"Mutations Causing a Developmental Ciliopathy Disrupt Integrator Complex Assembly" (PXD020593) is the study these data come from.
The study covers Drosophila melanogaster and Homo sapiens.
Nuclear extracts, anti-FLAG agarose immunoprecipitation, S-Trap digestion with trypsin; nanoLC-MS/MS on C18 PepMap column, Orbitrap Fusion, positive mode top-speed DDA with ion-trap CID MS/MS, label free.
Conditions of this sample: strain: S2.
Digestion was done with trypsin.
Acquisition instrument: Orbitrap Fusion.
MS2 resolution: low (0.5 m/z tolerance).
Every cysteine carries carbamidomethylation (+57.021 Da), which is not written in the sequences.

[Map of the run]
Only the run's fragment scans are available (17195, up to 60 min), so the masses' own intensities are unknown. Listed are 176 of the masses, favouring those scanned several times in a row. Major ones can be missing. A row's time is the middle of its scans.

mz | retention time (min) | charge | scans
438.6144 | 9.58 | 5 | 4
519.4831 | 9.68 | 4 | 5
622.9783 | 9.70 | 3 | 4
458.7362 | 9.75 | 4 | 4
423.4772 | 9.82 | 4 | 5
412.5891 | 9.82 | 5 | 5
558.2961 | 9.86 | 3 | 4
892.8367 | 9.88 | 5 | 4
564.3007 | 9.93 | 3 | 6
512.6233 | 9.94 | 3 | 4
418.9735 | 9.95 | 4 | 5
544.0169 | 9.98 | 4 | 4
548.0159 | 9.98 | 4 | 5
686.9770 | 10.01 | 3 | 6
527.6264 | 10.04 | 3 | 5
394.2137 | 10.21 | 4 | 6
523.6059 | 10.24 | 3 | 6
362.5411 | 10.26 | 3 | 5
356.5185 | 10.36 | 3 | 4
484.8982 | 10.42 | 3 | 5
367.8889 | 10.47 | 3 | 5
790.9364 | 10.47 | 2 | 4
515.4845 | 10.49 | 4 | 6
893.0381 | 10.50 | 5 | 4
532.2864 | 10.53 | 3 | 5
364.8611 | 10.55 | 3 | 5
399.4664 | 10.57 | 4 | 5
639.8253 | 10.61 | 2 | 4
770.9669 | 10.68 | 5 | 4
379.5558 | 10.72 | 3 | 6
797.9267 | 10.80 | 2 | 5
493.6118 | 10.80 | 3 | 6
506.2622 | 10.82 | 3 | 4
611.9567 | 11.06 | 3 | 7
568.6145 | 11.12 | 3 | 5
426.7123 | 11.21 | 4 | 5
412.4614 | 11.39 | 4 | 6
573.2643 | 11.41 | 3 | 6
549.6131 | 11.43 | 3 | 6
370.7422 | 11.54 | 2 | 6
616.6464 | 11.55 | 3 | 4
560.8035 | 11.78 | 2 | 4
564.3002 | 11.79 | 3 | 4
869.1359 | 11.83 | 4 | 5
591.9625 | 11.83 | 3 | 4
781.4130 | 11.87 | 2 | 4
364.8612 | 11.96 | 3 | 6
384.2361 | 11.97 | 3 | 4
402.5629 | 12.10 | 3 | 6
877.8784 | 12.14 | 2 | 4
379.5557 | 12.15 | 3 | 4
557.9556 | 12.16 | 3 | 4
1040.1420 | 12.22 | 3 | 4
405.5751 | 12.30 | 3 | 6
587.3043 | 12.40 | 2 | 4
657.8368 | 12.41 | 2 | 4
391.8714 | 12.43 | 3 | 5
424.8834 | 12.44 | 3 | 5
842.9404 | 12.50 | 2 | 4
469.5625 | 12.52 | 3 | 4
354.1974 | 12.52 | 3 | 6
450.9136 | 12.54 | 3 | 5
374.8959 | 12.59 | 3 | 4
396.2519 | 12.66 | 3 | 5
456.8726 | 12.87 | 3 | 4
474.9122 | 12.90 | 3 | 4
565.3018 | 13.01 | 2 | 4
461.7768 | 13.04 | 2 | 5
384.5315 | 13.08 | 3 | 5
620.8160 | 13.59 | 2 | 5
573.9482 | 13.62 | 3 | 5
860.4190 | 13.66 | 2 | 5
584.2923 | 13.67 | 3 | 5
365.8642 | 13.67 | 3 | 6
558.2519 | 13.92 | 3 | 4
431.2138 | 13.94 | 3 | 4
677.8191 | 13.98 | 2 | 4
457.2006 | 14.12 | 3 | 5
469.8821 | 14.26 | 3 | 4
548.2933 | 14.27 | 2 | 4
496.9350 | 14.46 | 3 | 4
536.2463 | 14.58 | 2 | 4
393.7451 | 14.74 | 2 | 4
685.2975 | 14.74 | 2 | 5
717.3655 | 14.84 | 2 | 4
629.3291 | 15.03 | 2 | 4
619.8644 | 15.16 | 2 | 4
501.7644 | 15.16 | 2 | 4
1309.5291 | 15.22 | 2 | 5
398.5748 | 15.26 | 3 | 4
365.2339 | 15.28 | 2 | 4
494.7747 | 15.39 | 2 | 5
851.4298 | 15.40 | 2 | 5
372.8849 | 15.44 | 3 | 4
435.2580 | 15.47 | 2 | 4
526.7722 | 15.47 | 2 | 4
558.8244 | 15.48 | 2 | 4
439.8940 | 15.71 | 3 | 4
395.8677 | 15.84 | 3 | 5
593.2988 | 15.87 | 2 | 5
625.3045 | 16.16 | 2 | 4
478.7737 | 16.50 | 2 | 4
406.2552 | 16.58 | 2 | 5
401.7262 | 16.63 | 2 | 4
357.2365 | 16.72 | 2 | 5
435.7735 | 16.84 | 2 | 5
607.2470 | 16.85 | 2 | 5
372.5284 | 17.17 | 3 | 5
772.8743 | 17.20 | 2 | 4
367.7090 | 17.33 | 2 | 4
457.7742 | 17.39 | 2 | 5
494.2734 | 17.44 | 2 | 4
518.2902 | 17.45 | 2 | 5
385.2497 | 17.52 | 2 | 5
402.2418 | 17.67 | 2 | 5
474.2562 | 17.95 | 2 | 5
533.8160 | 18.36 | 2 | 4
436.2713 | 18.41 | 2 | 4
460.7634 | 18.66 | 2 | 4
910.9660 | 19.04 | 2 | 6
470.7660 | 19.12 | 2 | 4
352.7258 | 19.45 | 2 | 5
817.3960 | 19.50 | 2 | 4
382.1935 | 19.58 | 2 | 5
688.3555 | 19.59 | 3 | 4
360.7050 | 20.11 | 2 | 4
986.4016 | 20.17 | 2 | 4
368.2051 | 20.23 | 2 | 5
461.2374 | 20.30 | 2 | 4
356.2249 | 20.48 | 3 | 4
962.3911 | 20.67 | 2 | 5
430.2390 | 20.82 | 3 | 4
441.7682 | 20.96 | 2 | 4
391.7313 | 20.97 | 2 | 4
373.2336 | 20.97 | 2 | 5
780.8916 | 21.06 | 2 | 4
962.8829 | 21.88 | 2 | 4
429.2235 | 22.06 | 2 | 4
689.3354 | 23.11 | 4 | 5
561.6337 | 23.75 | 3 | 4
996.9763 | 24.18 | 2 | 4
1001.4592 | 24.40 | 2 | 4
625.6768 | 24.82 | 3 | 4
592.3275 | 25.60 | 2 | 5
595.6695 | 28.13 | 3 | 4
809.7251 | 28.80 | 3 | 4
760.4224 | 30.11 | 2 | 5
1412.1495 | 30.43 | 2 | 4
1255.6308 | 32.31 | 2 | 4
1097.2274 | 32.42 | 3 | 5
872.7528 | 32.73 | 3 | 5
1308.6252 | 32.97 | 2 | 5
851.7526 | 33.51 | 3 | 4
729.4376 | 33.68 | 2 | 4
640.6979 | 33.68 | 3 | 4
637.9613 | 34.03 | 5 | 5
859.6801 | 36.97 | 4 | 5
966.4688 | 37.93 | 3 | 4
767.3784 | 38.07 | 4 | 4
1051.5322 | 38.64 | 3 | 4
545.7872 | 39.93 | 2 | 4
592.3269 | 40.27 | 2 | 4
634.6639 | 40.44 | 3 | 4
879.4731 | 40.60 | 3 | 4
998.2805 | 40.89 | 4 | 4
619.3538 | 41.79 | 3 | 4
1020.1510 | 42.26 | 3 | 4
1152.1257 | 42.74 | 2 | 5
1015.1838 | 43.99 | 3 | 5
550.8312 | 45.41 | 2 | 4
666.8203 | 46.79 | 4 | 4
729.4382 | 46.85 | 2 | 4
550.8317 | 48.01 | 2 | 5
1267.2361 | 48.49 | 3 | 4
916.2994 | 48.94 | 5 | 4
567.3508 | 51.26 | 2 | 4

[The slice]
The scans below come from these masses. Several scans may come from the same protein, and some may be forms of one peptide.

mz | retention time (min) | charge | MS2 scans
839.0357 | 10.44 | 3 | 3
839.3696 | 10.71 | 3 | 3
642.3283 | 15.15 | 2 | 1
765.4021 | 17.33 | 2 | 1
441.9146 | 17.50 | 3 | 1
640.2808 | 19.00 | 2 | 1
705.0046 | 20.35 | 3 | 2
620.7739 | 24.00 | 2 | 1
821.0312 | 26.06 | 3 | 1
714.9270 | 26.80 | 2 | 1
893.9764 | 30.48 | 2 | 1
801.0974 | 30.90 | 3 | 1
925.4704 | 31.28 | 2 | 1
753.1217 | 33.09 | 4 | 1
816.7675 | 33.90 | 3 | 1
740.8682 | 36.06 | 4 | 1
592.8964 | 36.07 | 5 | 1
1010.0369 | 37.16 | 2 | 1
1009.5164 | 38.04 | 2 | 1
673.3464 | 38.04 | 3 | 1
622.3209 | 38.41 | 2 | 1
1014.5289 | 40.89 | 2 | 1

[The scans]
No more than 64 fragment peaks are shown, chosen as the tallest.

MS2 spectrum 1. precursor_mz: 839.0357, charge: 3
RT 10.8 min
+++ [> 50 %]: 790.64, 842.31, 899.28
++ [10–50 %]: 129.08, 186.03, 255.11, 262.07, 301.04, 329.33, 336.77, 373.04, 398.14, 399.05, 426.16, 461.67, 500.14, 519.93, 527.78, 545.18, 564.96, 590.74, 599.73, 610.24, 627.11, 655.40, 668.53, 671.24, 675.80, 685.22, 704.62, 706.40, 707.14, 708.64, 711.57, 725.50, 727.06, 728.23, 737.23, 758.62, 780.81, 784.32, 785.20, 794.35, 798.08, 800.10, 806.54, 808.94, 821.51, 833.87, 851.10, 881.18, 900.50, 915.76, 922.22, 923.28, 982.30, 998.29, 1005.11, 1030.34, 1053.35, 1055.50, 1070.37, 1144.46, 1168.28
Assignment: SGPRPGGGAGGAMNSTNM[Oxidation]GGGGGGGGGGGPR
Match probability: 45%
Next best: SGPRPGGGAGGAM[Oxidation]NSTNMGGGGGGGGGGGPR (40%)
Source protein: Protein no-on-transient A (nonA, Q04047)
Marked peaks for the leading candidate: 398.14 = b(4); 426.16 = b(11)++; 461.67 = b(12)++; 500.14 = y(6); 671.24 = y(9); 728.23 = y(10); 737.23 = b(9); 794.35 = b(10); 808.94 = b(18)++; 842.31 = y(12); 899.28 = y(13); 982.30 = y(25)++; 1053.35 = b(13)

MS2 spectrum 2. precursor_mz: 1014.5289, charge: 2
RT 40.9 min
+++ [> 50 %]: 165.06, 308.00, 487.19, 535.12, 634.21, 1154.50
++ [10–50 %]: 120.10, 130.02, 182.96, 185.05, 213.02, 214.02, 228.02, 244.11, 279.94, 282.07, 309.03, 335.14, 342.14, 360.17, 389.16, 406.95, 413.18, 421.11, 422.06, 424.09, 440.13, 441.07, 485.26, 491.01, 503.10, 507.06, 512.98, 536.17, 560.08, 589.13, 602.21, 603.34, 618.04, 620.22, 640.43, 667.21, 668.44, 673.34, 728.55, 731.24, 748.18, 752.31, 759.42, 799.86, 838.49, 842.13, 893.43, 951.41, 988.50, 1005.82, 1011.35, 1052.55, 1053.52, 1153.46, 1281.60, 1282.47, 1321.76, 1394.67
Assignment: FCLNVIQTTLSMLTASTK
Match probability: 99%
Source protein: Integrator complex subunit 2 (IntS2, Q9VX31)
Marked peaks: 130.02 = y(1)-NH3; 279.94 = a(2); 308.00 = b(2); 335.14 = y(3); 389.16 = y(4)-NH3; 421.11 = b(3); 507.06 = y(5); 535.12 = b(4); 602.21 = y(6)-H2O; 603.34 = y(6)-NH3; 620.22 = y(6); 634.21 = b(5); 838.49 = y(8); 951.41 = y(9); 1052.55 = y(10); 1153.46 = y(11); 1281.60 = y(12); 1282.47 = y(12) isotope; 1394.67 = y(13)

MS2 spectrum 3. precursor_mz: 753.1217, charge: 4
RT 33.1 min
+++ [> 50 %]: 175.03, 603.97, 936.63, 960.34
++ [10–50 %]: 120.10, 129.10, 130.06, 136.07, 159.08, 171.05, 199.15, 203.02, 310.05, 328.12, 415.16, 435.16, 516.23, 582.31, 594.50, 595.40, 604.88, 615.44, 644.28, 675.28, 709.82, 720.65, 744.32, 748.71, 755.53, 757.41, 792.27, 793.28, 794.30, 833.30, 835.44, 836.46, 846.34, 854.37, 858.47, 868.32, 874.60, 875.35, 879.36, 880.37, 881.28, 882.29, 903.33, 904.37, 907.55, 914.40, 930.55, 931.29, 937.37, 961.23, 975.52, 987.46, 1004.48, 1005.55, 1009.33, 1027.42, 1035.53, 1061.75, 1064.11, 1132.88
Assignment: MASVDELHGHLESMQDELETLKDLLR
Match probability: 99%
Source protein: Heat shock factor protein (Hsf, P22813)
Marked peaks: 175.03 = y(1); 203.02 = b(2); 516.23 = y(4); 615.44 = y(10)++; 644.28 = y(5); 709.82 = y(18)+++; 748.71 = precursor-H2O++++; 755.53 = y(19)+++; 757.41 = y(6); 793.28 = y(20)+++; 833.30 = b(15)++; 846.34 = y(14)++; 858.47 = y(7); 874.60 = y(22)+++; 907.55 = y(23)+++; 936.63 = y(24)+++; 960.34 = y(25)+++; 987.46 = y(8); 1035.53 = y(17)++; 1064.11 = y(18)++; 1132.88 = y(19)++

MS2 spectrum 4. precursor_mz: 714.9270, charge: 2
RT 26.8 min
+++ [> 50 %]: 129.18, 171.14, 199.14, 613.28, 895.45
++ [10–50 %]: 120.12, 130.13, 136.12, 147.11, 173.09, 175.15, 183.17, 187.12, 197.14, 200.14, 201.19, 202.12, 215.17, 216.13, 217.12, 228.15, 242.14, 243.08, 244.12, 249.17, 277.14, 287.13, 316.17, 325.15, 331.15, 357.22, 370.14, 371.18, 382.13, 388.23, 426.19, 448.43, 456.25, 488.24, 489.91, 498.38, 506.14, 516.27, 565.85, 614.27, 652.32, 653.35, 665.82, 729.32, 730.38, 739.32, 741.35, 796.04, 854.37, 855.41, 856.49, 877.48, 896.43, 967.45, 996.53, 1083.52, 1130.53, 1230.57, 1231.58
Assignment: VVFSTPVQTLPIK
Match probability: 99%
Source protein: LD14127p (Polr1E, Q9VE94)
Marked peaks: 120.12 = Imm-F; 129.18 = y(1)-H2O; 147.11 = y(1); 171.14 = a(2); 199.14 = b(2); 242.14 = y(2)-H2O; 243.08 = y(2)-NH3; 357.22 = y(3); 448.43 = y(8)++; 506.14 = a(5); 516.27 = b(5)-H2O; 613.28 = b(6)-H2O; 614.27 = b(6)-H2O isotope; 877.48 = y(8)-H2O; 895.45 = y(8); 896.43 = y(8) isotope; 996.53 = y(9); 1083.52 = y(10); 1230.57 = y(11)

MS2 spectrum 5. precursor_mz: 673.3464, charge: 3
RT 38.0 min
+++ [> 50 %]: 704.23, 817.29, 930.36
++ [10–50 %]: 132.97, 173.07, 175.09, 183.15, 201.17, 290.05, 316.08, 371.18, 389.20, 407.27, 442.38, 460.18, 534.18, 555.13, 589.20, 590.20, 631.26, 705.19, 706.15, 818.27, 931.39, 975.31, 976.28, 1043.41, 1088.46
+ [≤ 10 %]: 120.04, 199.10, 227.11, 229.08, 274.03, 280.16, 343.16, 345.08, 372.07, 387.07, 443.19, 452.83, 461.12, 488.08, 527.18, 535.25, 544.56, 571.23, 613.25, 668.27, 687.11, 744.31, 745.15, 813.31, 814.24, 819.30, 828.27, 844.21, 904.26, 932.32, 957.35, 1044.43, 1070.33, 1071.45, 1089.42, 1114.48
Assignment: LSADFPLCALLIDEAVDR
Match probability: 99%
Source protein: LD46502p (qkr58E-3, Q95TJ8)
Marked peaks: 120.04 = Imm-F; 173.07 = a(2); 175.09 = y(1); 201.17 = b(2); 290.05 = y(2); 316.08 = b(6)++; 371.18 = y(3)-H2O; 387.07 = b(4); 389.20 = y(3); 460.18 = y(4); 461.12 = y(4) isotope; 488.08 = b(9)++; 534.18 = b(5); 535.25 = b(5) isotope; 571.23 = y(5)-H2O; 589.20 = y(5); 590.20 = y(5) isotope; 613.25 = b(6)-H2O; 631.26 = b(6); 704.23 = y(6); 705.19 = y(6) isotope; 744.31 = b(7); 817.29 = y(7); 818.27 = y(7) isotope; 904.26 = b(8); 930.36 = y(8); 931.39 = y(8) isotope; 957.35 = b(9)-H2O; 975.31 = b(9); 976.28 = b(9) isotope; 1043.41 = y(9); 1044.43 = y(9) isotope; 1088.46 = b(10); 1089.42 = b(10) isotope; 1114.48 = y(10)

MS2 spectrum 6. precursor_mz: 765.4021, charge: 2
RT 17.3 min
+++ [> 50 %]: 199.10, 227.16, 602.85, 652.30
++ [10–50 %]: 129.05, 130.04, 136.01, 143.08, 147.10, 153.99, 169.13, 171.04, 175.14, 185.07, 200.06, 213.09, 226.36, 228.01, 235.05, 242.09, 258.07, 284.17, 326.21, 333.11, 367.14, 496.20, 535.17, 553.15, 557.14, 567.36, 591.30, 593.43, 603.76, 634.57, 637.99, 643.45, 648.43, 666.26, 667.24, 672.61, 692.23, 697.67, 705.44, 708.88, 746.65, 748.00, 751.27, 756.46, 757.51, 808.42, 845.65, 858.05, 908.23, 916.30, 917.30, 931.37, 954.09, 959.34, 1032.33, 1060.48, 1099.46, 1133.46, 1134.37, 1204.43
Assignment: ILVATDNHLGYGEK
Match probability: 99%
Source protein: Double-strand break repair protein (mre11, Q9XYZ4)
Marked peaks: 129.05 = y(1)-H2O; 136.01 = Imm-Y; 147.10 = y(1); 199.10 = a(2); 227.16 = b(2); 258.07 = y(2)-H2O; 326.21 = b(3); 333.11 = y(3); 496.20 = y(4); 535.17 = y(5)-H2O; 553.15 = y(5); 567.36 = y(10)++; 602.85 = y(11)++; 652.30 = y(12)++; 666.26 = y(6); 667.24 = y(6) isotope; 708.88 = y(13)++; 756.46 = precursor-H2O++; 917.30 = y(8); 1032.33 = y(9); 1133.46 = y(10); 1134.37 = y(10) isotope; 1204.43 = y(11)

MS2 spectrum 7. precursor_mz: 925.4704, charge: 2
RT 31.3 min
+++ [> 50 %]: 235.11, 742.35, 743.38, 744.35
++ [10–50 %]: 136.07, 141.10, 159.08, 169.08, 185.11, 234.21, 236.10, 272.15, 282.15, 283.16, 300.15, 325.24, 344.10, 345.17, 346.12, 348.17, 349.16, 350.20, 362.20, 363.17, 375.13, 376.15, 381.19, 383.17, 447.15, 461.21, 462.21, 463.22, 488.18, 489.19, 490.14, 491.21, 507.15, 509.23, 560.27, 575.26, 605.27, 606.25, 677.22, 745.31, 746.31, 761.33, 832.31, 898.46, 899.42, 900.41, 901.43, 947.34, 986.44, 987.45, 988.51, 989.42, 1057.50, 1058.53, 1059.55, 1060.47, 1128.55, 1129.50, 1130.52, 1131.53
Assignment: IWTFELIDAGEGAAQTK
Match probability: 99%
Source protein: GH01043p (Dmel\CG8064, Q9VE98)
Marked peaks: 159.08 = Imm-W; 272.15 = a(2); 282.15 = b(2)-H2O; 300.15 = b(2); 381.19 = y(8)++; 383.17 = b(3)-H2O; 447.15 = y(4); 575.26 = y(6); 677.22 = b(5); 761.33 = y(8); 832.31 = y(9); 947.34 = y(10); 1060.47 = y(11); 1128.55 = b(10)-H2O

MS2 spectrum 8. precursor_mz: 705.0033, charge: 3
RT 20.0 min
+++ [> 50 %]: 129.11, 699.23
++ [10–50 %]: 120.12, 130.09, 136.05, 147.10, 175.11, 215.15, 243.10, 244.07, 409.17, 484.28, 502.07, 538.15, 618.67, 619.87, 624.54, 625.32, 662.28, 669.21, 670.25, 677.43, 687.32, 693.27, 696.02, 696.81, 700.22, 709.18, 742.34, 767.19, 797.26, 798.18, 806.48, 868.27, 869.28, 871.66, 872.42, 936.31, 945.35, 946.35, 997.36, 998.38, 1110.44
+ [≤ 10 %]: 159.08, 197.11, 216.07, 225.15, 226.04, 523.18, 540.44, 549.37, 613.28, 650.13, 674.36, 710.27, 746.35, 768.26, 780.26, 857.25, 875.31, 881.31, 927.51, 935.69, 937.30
Assignment: ELKMEEDKLEAQMEYAR
Match probability: 99%
Source protein: Protein no-on-transient A (nonA, Q04047)
Marked peaks: 136.05 = Imm-Y; 175.11 = y(1); 215.15 = a(2); 243.10 = b(2); 409.17 = y(3); 502.07 = b(8)++ or b(4); 538.15 = y(4); 669.21 = y(5); 670.25 = y(5) isotope; 677.43 = y(11)++; 699.23 = precursor-H2O+++; 742.34 = b(6)-H2O or y(12)++; 780.26 = y(6)-NH3; 797.26 = y(6); 798.18 = y(6) isotope; 806.48 = y(13)++; 857.25 = b(7)-H2O; 868.27 = y(7); 869.28 = y(7) isotope; 875.31 = b(7); 936.31 = y(15)++; 997.36 = y(8); 998.38 = y(8) isotope; 1110.44 = y(9)

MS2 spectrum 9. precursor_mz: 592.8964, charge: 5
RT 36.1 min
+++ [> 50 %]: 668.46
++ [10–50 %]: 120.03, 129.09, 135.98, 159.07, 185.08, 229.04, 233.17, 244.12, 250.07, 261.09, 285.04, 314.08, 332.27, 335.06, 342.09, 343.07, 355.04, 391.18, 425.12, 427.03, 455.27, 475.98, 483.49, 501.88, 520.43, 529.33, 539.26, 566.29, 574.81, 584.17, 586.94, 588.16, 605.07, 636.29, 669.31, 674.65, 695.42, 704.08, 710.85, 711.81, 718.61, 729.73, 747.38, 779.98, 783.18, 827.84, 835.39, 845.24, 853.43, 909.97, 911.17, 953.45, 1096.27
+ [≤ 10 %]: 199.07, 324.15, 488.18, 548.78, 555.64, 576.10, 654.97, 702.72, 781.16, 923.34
Assignment: NYLPEDLLPSFLHLVIWGHEHDCR
Match probability: 99%
Source protein: Double-strand break repair protein (mre11, Q9XYZ4)
Marked peaks: 120.03 = Imm-F; 135.98 = Imm-Y; 159.07 = Imm-W; 250.07 = a(2); 335.06 = y(2); 391.18 = b(3); 427.03 = y(6)++; 488.18 = b(4); 548.78 = y(8)++; 586.94 = y(4); 668.46 = y(16)+++; 779.98 = y(12)++; 845.24 = b(7); 909.97 = y(14)++ or y(7); 953.45 = y(15)++; 1096.27 = y(8)

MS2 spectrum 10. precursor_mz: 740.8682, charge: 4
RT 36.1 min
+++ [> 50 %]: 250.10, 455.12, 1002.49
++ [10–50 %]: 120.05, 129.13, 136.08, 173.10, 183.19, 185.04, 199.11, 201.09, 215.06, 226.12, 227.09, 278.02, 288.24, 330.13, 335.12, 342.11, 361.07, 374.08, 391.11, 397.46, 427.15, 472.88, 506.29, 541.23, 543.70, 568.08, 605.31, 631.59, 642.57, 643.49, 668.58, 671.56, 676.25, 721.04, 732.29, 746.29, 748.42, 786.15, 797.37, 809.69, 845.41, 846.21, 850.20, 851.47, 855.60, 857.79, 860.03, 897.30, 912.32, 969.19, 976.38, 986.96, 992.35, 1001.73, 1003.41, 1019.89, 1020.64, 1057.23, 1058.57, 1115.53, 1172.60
The same neutral mass as scan 9, at another charge and at about the same time. Shared peaks include that scan's b(3), b(7), y(2), y(6)++ and y(16)+++.
Assignment: NYLPEDLLPSFLHLVIWGHEHDCR
Match probability: 90%
Source protein: Double-strand break repair protein (mre11, Q9XYZ4)
Marked peaks: 120.05 = Imm-F; 136.08 = Imm-Y; 250.10 = a(2); 278.02 = b(2); 335.12 = y(2); 374.08 = b(3)-NH3; 391.11 = b(3); 427.15 = y(6)++; 605.31 = y(9)++; 668.58 = y(16)+++; 732.29 = b(6); 845.41 = b(7); 857.79 = y(21)+++; 1001.73 = y(16)++; 1058.57 = y(17)++; 1115.53 = y(18)++; 1172.60 = y(19)++

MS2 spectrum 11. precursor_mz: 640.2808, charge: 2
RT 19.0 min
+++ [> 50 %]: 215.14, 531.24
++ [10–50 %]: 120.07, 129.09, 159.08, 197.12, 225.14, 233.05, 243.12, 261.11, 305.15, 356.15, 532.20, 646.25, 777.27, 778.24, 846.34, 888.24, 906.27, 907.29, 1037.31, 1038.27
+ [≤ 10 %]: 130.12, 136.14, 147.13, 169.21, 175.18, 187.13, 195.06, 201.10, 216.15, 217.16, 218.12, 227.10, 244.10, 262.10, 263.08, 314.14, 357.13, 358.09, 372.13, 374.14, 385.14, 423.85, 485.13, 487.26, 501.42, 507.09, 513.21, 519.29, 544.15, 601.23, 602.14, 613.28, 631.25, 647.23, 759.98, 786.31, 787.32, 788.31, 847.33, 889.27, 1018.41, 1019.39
Assignment: ELMEMDPESAK
Match probability: 99%
Source protein: LD46502p (qkr58E-3, Q95TJ8)
Marked peaks: 129.09 = y(1)-H2O; 147.13 = y(1); 201.10 = y(2)-NH3; 215.14 = a(2); 218.12 = y(2); 225.14 = b(2)-H2O; 243.12 = b(2); 305.15 = y(3); 356.15 = b(3)-H2O; 374.14 = b(3); 485.13 = b(4)-H2O; 513.21 = y(5)-H2O; 519.29 = y(9)++; 531.24 = y(5); 532.20 = y(5) isotope; 631.25 = precursor-H2O++; 646.25 = y(6); 647.23 = y(6) isotope; 777.27 = y(7); 778.24 = y(7) isotope; 846.34 = b(7); 847.33 = b(7) isotope; 906.27 = y(8); 907.29 = y(8) isotope; 1019.39 = y(9)-H2O; 1037.31 = y(9); 1038.27 = y(9) isotope

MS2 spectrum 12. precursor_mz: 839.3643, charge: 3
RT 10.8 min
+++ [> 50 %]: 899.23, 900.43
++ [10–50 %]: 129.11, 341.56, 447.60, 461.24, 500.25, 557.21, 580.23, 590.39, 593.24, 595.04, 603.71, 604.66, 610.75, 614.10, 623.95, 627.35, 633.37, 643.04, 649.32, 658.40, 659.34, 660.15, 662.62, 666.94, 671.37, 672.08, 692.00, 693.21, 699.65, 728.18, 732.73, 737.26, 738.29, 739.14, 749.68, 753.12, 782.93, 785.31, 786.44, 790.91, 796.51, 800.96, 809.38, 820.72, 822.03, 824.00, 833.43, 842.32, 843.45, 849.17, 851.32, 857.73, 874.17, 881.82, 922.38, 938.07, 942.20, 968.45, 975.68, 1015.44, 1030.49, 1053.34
Assignment: SGPRPGGGAGGAM[Oxidation]N[Deamidated]STNMGGGGGGGGGGGPR
Match probability: 45%
Next best: SGPRPGGGAGGAM[Oxidation]NSTN[Deamidated]MGGGGGGGGGGGPR (30%); SGPRPGGGAGGAMNSTN[Deamidated]M[Oxidation]GGGGGGGGGGGPR (10%)
Source protein: Protein no-on-transient A (nonA, Q04047)
Marked peaks for the leading candidate: 500.25 = y(6); 557.21 = y(7); 614.10 = y(8) or y(16)-H2O++; 627.35 = b(15)-H2O++; 666.94 = y(17)++; 671.37 = y(9); 728.18 = y(10); 737.26 = b(9); 738.29 = b(9) isotope; 785.31 = y(11); 786.44 = y(11) isotope; 809.38 = b(18)++; 842.32 = y(12); 843.45 = y(12) isotope; 851.32 = b(11); 899.23 = y(13); 922.38 = b(12); 1030.49 = y(14)

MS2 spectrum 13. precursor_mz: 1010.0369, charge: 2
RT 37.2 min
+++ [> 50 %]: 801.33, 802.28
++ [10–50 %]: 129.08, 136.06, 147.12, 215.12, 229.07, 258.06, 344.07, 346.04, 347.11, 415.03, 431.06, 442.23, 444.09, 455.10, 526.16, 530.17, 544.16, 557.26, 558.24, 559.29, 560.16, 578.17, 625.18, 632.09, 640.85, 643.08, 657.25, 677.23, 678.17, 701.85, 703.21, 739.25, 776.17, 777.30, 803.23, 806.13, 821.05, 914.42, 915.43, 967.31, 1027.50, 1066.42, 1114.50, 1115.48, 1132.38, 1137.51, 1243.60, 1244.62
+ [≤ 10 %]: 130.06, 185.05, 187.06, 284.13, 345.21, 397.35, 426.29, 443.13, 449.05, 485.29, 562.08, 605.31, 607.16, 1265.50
Assignment: VDEVYAVESLIPSSLLER
Match probability: 99%
Source protein: LD14127p (Polr1E, Q9VE94)
Marked peaks: 136.06 = Imm-Y; 187.06 = a(2); 215.12 = b(2); 344.07 = b(3); 415.03 = a(4); 443.13 = b(4); 530.17 = y(4); 578.17 = a(5); 677.23 = b(6); 776.17 = b(7); 801.33 = y(7); 802.28 = y(7) isotope; 914.42 = y(8); 915.43 = y(8) isotope; 1027.50 = y(9); 1114.50 = y(10); 1115.48 = y(10) isotope; 1243.60 = y(11)

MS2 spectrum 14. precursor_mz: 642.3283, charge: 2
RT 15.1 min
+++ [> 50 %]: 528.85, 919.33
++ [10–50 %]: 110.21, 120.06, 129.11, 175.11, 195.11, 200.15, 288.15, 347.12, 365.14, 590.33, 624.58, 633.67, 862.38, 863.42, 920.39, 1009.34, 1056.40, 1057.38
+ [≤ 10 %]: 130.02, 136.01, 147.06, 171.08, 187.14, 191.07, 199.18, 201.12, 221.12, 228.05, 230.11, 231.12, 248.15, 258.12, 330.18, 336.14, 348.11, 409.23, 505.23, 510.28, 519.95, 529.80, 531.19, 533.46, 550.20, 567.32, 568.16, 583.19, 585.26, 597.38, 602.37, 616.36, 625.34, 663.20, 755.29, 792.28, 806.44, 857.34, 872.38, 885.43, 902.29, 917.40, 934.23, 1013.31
Assignment: NIHGPNLEAYR
Match probability: 99%
Source protein: LD46502p (qkr58E-3, Q95TJ8)
Marked peaks: 110.21 = Imm-H; 136.01 = Imm-Y; 175.11 = y(1); 200.15 = a(2); 228.05 = b(2); 347.12 = b(3)-H2O; 365.14 = b(3); 409.23 = y(3); 528.85 = y(9)++; 585.26 = y(10)++; 616.36 = b(6)-NH3; 633.67 = precursor-H2O++; 857.34 = b(8)-H2O; 862.38 = y(7); 863.42 = y(7) isotope; 919.33 = y(8); 920.39 = y(8) isotope; 1056.40 = y(9); 1057.38 = y(9) isotope

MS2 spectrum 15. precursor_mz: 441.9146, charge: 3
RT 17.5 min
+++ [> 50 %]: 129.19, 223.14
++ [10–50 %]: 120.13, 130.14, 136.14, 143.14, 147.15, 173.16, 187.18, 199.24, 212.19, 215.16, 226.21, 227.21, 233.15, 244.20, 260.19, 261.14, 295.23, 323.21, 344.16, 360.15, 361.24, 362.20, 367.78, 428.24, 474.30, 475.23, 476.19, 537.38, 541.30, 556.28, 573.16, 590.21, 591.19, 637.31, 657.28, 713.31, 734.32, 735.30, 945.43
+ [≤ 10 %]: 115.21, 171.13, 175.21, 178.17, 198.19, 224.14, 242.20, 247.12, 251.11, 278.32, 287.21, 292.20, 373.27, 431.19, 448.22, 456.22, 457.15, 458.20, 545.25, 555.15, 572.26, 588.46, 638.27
Assignment: SYKPNPYTILK
Match probability: 99%
Source protein: LD46502p (qkr58E-3, Q95TJ8)
Marked peaks: 136.14 = Imm-Y; 147.15 = y(1); 187.18 = y(3)++; 223.14 = a(2); 242.20 = y(2)-H2O; 251.11 = b(2); 260.19 = y(2); 344.16 = b(6)++; 367.78 = y(6)++; 373.27 = y(3); 448.22 = a(4); 456.22 = y(4)-H2O; 474.30 = y(4); 537.38 = y(9)++; 572.26 = b(5)-H2O; 590.21 = b(5); 591.19 = b(5) isotope; 637.31 = y(5); 638.27 = y(5) isotope; 734.32 = y(6); 735.30 = y(6) isotope; 945.43 = y(8)

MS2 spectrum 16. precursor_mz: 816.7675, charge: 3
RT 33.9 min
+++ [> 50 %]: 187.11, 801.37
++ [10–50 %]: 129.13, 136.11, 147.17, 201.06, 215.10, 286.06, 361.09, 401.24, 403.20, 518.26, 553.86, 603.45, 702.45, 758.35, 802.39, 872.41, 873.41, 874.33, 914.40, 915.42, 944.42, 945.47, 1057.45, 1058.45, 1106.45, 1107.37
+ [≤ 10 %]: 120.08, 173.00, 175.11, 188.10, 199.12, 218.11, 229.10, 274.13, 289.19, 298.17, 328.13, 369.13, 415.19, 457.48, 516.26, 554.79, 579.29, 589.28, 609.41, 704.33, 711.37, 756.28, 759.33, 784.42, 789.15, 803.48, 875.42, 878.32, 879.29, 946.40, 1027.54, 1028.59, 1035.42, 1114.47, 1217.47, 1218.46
Compared with scan 13, the neutral mass is about 429.22 Da heavier. Recurring here: scan 13's y(7), y(8), y(9) and y(10). Shifted by that mass: scan 13's b(4) to 872.41 (b(8) here), b(6) to 1106.45 (b(10) here).
Assignment: EATKVDEVYAVESLIPSSLLER
Match probability: 99%
Source protein: LD14127p (Polr1E, Q9VE94)
Marked peaks: 136.11 = Imm-Y; 173.00 = a(2); 175.11 = y(1); 201.06 = b(2); 274.13 = a(3); 286.06 = y(2)-H2O; 401.24 = y(7)++; 518.26 = b(9)++; 553.86 = b(10)++; 603.45 = b(11)++; 702.45 = b(13)-H2O++; 704.33 = y(6); 711.37 = b(13)++; 756.28 = b(7)-NH3; 784.42 = y(7)-NH3; 789.15 = y(14)++; 801.37 = y(7); 802.39 = y(7) isotope; 872.41 = b(8); 873.41 = b(16)++; 914.40 = y(8); 915.42 = y(8) isotope; 1027.54 = y(9); 1035.42 = b(9); 1106.45 = b(10); 1107.37 = b(10) isotope; 1114.47 = y(10)

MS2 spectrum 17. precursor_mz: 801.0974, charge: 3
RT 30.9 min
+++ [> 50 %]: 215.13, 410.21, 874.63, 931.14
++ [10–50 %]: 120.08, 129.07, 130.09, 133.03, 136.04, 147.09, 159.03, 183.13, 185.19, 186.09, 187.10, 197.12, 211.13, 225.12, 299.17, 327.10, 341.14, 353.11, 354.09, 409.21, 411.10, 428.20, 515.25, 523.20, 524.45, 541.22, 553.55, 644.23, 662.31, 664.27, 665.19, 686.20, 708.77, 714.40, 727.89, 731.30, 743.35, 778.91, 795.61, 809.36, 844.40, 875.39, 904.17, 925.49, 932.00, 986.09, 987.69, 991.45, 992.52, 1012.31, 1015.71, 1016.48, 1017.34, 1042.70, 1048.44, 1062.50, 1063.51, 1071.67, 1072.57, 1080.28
Assignment: EIQGIIGTYVHQAFISEPSLAK
Match probability: 99%
Source protein: Integrator complex subunit 2 (IntS2, Q9VX31)
Marked peaks: 120.08 = Imm-F; 129.07 = y(1)-H2O; 136.04 = Imm-Y; 147.09 = y(1); 215.13 = a(2); 225.12 = b(2)-H2O; 353.11 = b(3)-H2O; 428.20 = b(4); 515.25 = y(5); 523.20 = b(5)-H2O; 541.22 = b(5); 644.23 = y(6); 664.27 = y(12)++; 731.30 = y(7); 844.40 = y(8); 874.63 = y(16)++; 931.14 = y(17)++; 987.69 = y(18)++; 991.45 = y(9); 992.52 = b(18)++; 1016.48 = y(19)++; 1062.50 = y(10); 1063.51 = y(10) isotope; 1080.28 = y(20)++

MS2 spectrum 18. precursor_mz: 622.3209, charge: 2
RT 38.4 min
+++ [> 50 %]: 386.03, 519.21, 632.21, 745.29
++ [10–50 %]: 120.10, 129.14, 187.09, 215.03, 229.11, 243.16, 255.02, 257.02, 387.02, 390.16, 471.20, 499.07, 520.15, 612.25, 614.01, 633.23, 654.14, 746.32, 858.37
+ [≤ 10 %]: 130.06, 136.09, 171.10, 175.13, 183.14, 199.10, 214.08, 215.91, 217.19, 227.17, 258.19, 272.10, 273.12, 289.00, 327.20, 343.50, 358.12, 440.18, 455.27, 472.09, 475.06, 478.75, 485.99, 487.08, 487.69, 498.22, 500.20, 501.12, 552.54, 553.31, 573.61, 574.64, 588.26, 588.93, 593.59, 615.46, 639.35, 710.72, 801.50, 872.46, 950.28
Assignment: unidentified

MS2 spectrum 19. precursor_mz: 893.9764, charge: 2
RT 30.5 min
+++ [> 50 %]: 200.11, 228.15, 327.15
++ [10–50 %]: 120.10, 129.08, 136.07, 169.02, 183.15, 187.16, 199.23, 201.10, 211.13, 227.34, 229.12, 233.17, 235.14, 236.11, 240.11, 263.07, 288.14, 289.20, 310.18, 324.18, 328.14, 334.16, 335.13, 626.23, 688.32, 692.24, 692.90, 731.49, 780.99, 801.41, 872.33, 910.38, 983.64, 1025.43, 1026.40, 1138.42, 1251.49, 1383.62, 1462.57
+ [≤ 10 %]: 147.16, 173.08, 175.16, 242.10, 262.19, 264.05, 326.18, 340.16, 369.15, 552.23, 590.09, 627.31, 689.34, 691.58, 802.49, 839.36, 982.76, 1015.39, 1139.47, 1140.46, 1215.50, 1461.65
Assignment: YVAAPAAENVIVWDLR
Match probability: 90%
Source protein: GH01043p (Dmel\CG8064, Q9VE98)
Marked peaks: 175.16 = y(1); 235.14 = a(2); 263.07 = b(2); 288.14 = y(2); 334.16 = b(3); 626.23 = b(7)-H2O; 627.31 = b(7)-H2O isotope; 688.32 = y(5); 801.41 = y(6)

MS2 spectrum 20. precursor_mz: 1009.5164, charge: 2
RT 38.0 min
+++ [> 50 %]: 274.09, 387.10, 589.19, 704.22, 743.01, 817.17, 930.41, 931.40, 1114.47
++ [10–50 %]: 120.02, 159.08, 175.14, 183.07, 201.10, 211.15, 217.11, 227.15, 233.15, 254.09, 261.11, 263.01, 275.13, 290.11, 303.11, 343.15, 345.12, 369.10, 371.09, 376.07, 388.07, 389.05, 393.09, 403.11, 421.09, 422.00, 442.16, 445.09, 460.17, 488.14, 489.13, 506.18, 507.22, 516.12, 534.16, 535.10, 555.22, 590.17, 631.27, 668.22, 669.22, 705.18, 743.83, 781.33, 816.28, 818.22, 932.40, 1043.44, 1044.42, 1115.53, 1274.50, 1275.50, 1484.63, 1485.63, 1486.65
The same neutral mass as scan 5, at another charge and at about the same time. Shared peaks include scan 5's y(3), y(4), y(5), y(6), y(7), y(8), y(9) and y(10).
Assignment: LSADFPLCALLIDEAVDR
Match probability: 99%
Source protein: LD46502p (qkr58E-3, Q95TJ8)
Marked peaks: 120.02 = Imm-F; 175.14 = y(1); 183.07 = b(2)-H2O; 201.10 = b(2); 254.09 = b(3)-H2O; 290.11 = y(2); 369.10 = b(4)-H2O; 371.09 = y(3)-H2O; 387.10 = b(4); 388.07 = b(4) isotope; 389.05 = y(3); 442.16 = y(4)-H2O; 460.17 = y(4); 506.18 = a(5); 516.12 = b(5)-H2O; 534.16 = b(5); 535.10 = b(5) isotope; 589.19 = y(5); 590.17 = y(5) isotope; 631.27 = b(6); 704.22 = y(6); 705.18 = y(6) isotope; 743.01 = y(13)++; 816.28 = y(14)++; 817.17 = y(7); 818.22 = y(7) isotope; 930.41 = y(8); 931.40 = y(8) isotope; 1043.44 = y(9); 1044.42 = y(9) isotope; 1114.47 = y(10); 1115.53 = y(10) isotope; 1274.50 = y(11); 1275.50 = y(11) isotope; 1484.63 = y(13); 1485.63 = y(13) isotope

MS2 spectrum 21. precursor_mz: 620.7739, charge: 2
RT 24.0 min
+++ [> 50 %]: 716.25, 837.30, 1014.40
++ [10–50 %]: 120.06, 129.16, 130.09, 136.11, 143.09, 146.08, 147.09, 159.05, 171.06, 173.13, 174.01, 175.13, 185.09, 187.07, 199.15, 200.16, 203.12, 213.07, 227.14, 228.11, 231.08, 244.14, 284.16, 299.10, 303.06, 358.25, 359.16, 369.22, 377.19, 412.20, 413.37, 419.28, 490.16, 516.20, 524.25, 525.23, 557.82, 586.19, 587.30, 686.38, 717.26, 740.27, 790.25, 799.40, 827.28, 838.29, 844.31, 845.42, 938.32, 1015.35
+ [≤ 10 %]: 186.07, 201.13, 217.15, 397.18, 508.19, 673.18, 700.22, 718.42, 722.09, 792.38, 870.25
Assignment: [Acetyl]-METPSEFTEK
Match probability: 99%
Source protein: LD46502p (qkr58E-3, Q95TJ8)
Marked peaks: 120.06 = Imm-F; 129.16 = y(1)-H2O; 146.08 = a(1); 147.09 = y(1); 174.01 = b(1); 303.06 = b(2); 377.19 = y(3); 419.28 = y(7)++; 524.25 = y(4); 740.27 = y(6); 837.30 = y(7); 838.29 = y(7) isotope; 938.32 = y(8)

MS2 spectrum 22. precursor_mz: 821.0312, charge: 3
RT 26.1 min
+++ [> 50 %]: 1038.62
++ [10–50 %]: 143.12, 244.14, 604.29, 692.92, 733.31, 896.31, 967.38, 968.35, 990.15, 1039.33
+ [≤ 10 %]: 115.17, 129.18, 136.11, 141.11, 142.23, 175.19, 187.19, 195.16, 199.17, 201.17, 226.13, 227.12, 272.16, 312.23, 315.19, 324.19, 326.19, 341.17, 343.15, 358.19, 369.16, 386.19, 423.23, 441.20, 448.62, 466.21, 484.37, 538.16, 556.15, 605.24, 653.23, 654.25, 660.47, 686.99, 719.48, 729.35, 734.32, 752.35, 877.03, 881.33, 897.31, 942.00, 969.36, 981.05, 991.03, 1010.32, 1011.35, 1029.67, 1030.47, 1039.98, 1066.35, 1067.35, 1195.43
Assignment: AAENPPEVDDVEEVAYEYEHR
Match probability: 99%
Source protein: LD46502p (qkr58E-3, Q95TJ8)
Marked peaks: 115.17 = a(2); 136.11 = Imm-Y; 143.12 = b(2); 175.19 = y(1); 244.14 = a(3); 272.16 = b(3); 312.23 = y(2); 369.16 = b(4)-NH3; 386.19 = b(4); 423.23 = y(3)-H2O; 441.20 = y(3); 466.21 = b(5)-NH3; 484.37 = y(7)++; 604.29 = y(4); 605.24 = y(4) isotope; 692.92 = y(17)+++; 733.31 = y(5); 734.32 = y(5) isotope; 877.03 = y(14)++; 896.31 = y(6); 897.31 = y(6) isotope; 967.38 = y(7); 968.35 = y(7) isotope; 990.15 = y(16)++; 1038.62 = y(17)++

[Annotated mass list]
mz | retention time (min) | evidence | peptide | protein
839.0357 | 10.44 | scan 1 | SGPRPGGGAGGAMNSTNM[Oxidation]GGGGGGGGGGGPR (site uncertain) | nonA
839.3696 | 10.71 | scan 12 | SGPRPGGGAGGAM[Oxidation]N[Deamidated]STNMGGGGGGGGGGGPR (site uncertain) | nonA
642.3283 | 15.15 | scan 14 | NIHGPNLEAYR | qkr58E-3
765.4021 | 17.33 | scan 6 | ILVATDNHLGYGEK | mre11
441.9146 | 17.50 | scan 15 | SYKPNPYTILK | qkr58E-3
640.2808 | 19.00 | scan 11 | ELMEMDPESAK | qkr58E-3
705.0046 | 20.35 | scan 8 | ELKMEEDKLEAQMEYAR | nonA
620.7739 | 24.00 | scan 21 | [Acetyl]-METPSEFTEK | qkr58E-3
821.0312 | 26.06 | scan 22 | AAENPPEVDDVEEVAYEYEHR | qkr58E-3
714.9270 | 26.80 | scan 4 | VVFSTPVQTLPIK | Polr1E
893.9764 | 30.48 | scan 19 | YVAAPAAENVIVWDLR | GH01043p (Q9VE98)
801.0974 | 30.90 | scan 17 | EIQGIIGTYVHQAFISEPSLAK | IntS2
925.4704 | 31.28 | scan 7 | IWTFELIDAGEGAAQTK | GH01043p (Q9VE98)
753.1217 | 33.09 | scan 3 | MASVDELHGHLESMQDELETLKDLLR | Hsf
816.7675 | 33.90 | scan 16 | EATKVDEVYAVESLIPSSLLER | Polr1E
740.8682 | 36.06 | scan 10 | NYLPEDLLPSFLHLVIWGHEHDCR | mre11
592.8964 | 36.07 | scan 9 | NYLPEDLLPSFLHLVIWGHEHDCR | mre11
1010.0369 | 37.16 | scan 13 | VDEVYAVESLIPSSLLER | Polr1E
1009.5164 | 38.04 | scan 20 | LSADFPLCALLIDEAVDR | qkr58E-3
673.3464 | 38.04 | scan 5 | LSADFPLCALLIDEAVDR | qkr58E-3
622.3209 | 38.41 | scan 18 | unassigned | -
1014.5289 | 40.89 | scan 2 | FCLNVIQTTLSMLTASTK | IntS2

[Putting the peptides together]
- Scans 1, 8 and 12: 2 peptides of Protein no-on-transient A (nonA, Q04047). These scans cover residues 236-266 and 517-533 of its 700 residues.
- Scans 2 and 17: 2 peptides of Integrator complex subunit 2 (IntS2, Q9VX31). These scans cover residues 913-934 and 1000-1017 of its 1105 residues.
- Scans 4, 13 and 16: 3 peptides of LD14127p (Polr1E, Q9VE94). These scans cover residues 188-209 and 216-228 of its 384 residues.
- Scans 5, 11, 14, 15, 20, 21 and 22: 6 peptides of LD46502p (qkr58E-3, Q95TJ8). These scans cover residues 4-13, 42-59, 197-218, 242-262 and 307-317 of its 320 residues.
- Scans 6, 9 and 10: 2 peptides of Double-strand break repair protein (mre11, Q9XYZ4). These scans cover residues 17-30 and 240-263 of its 620 residues.
- Scans 7 and 19: 2 peptides of GH01043p (Dmel\CG8064, Q9VE98). These scans cover residues 38-53 and 510-526 of its 922 residues.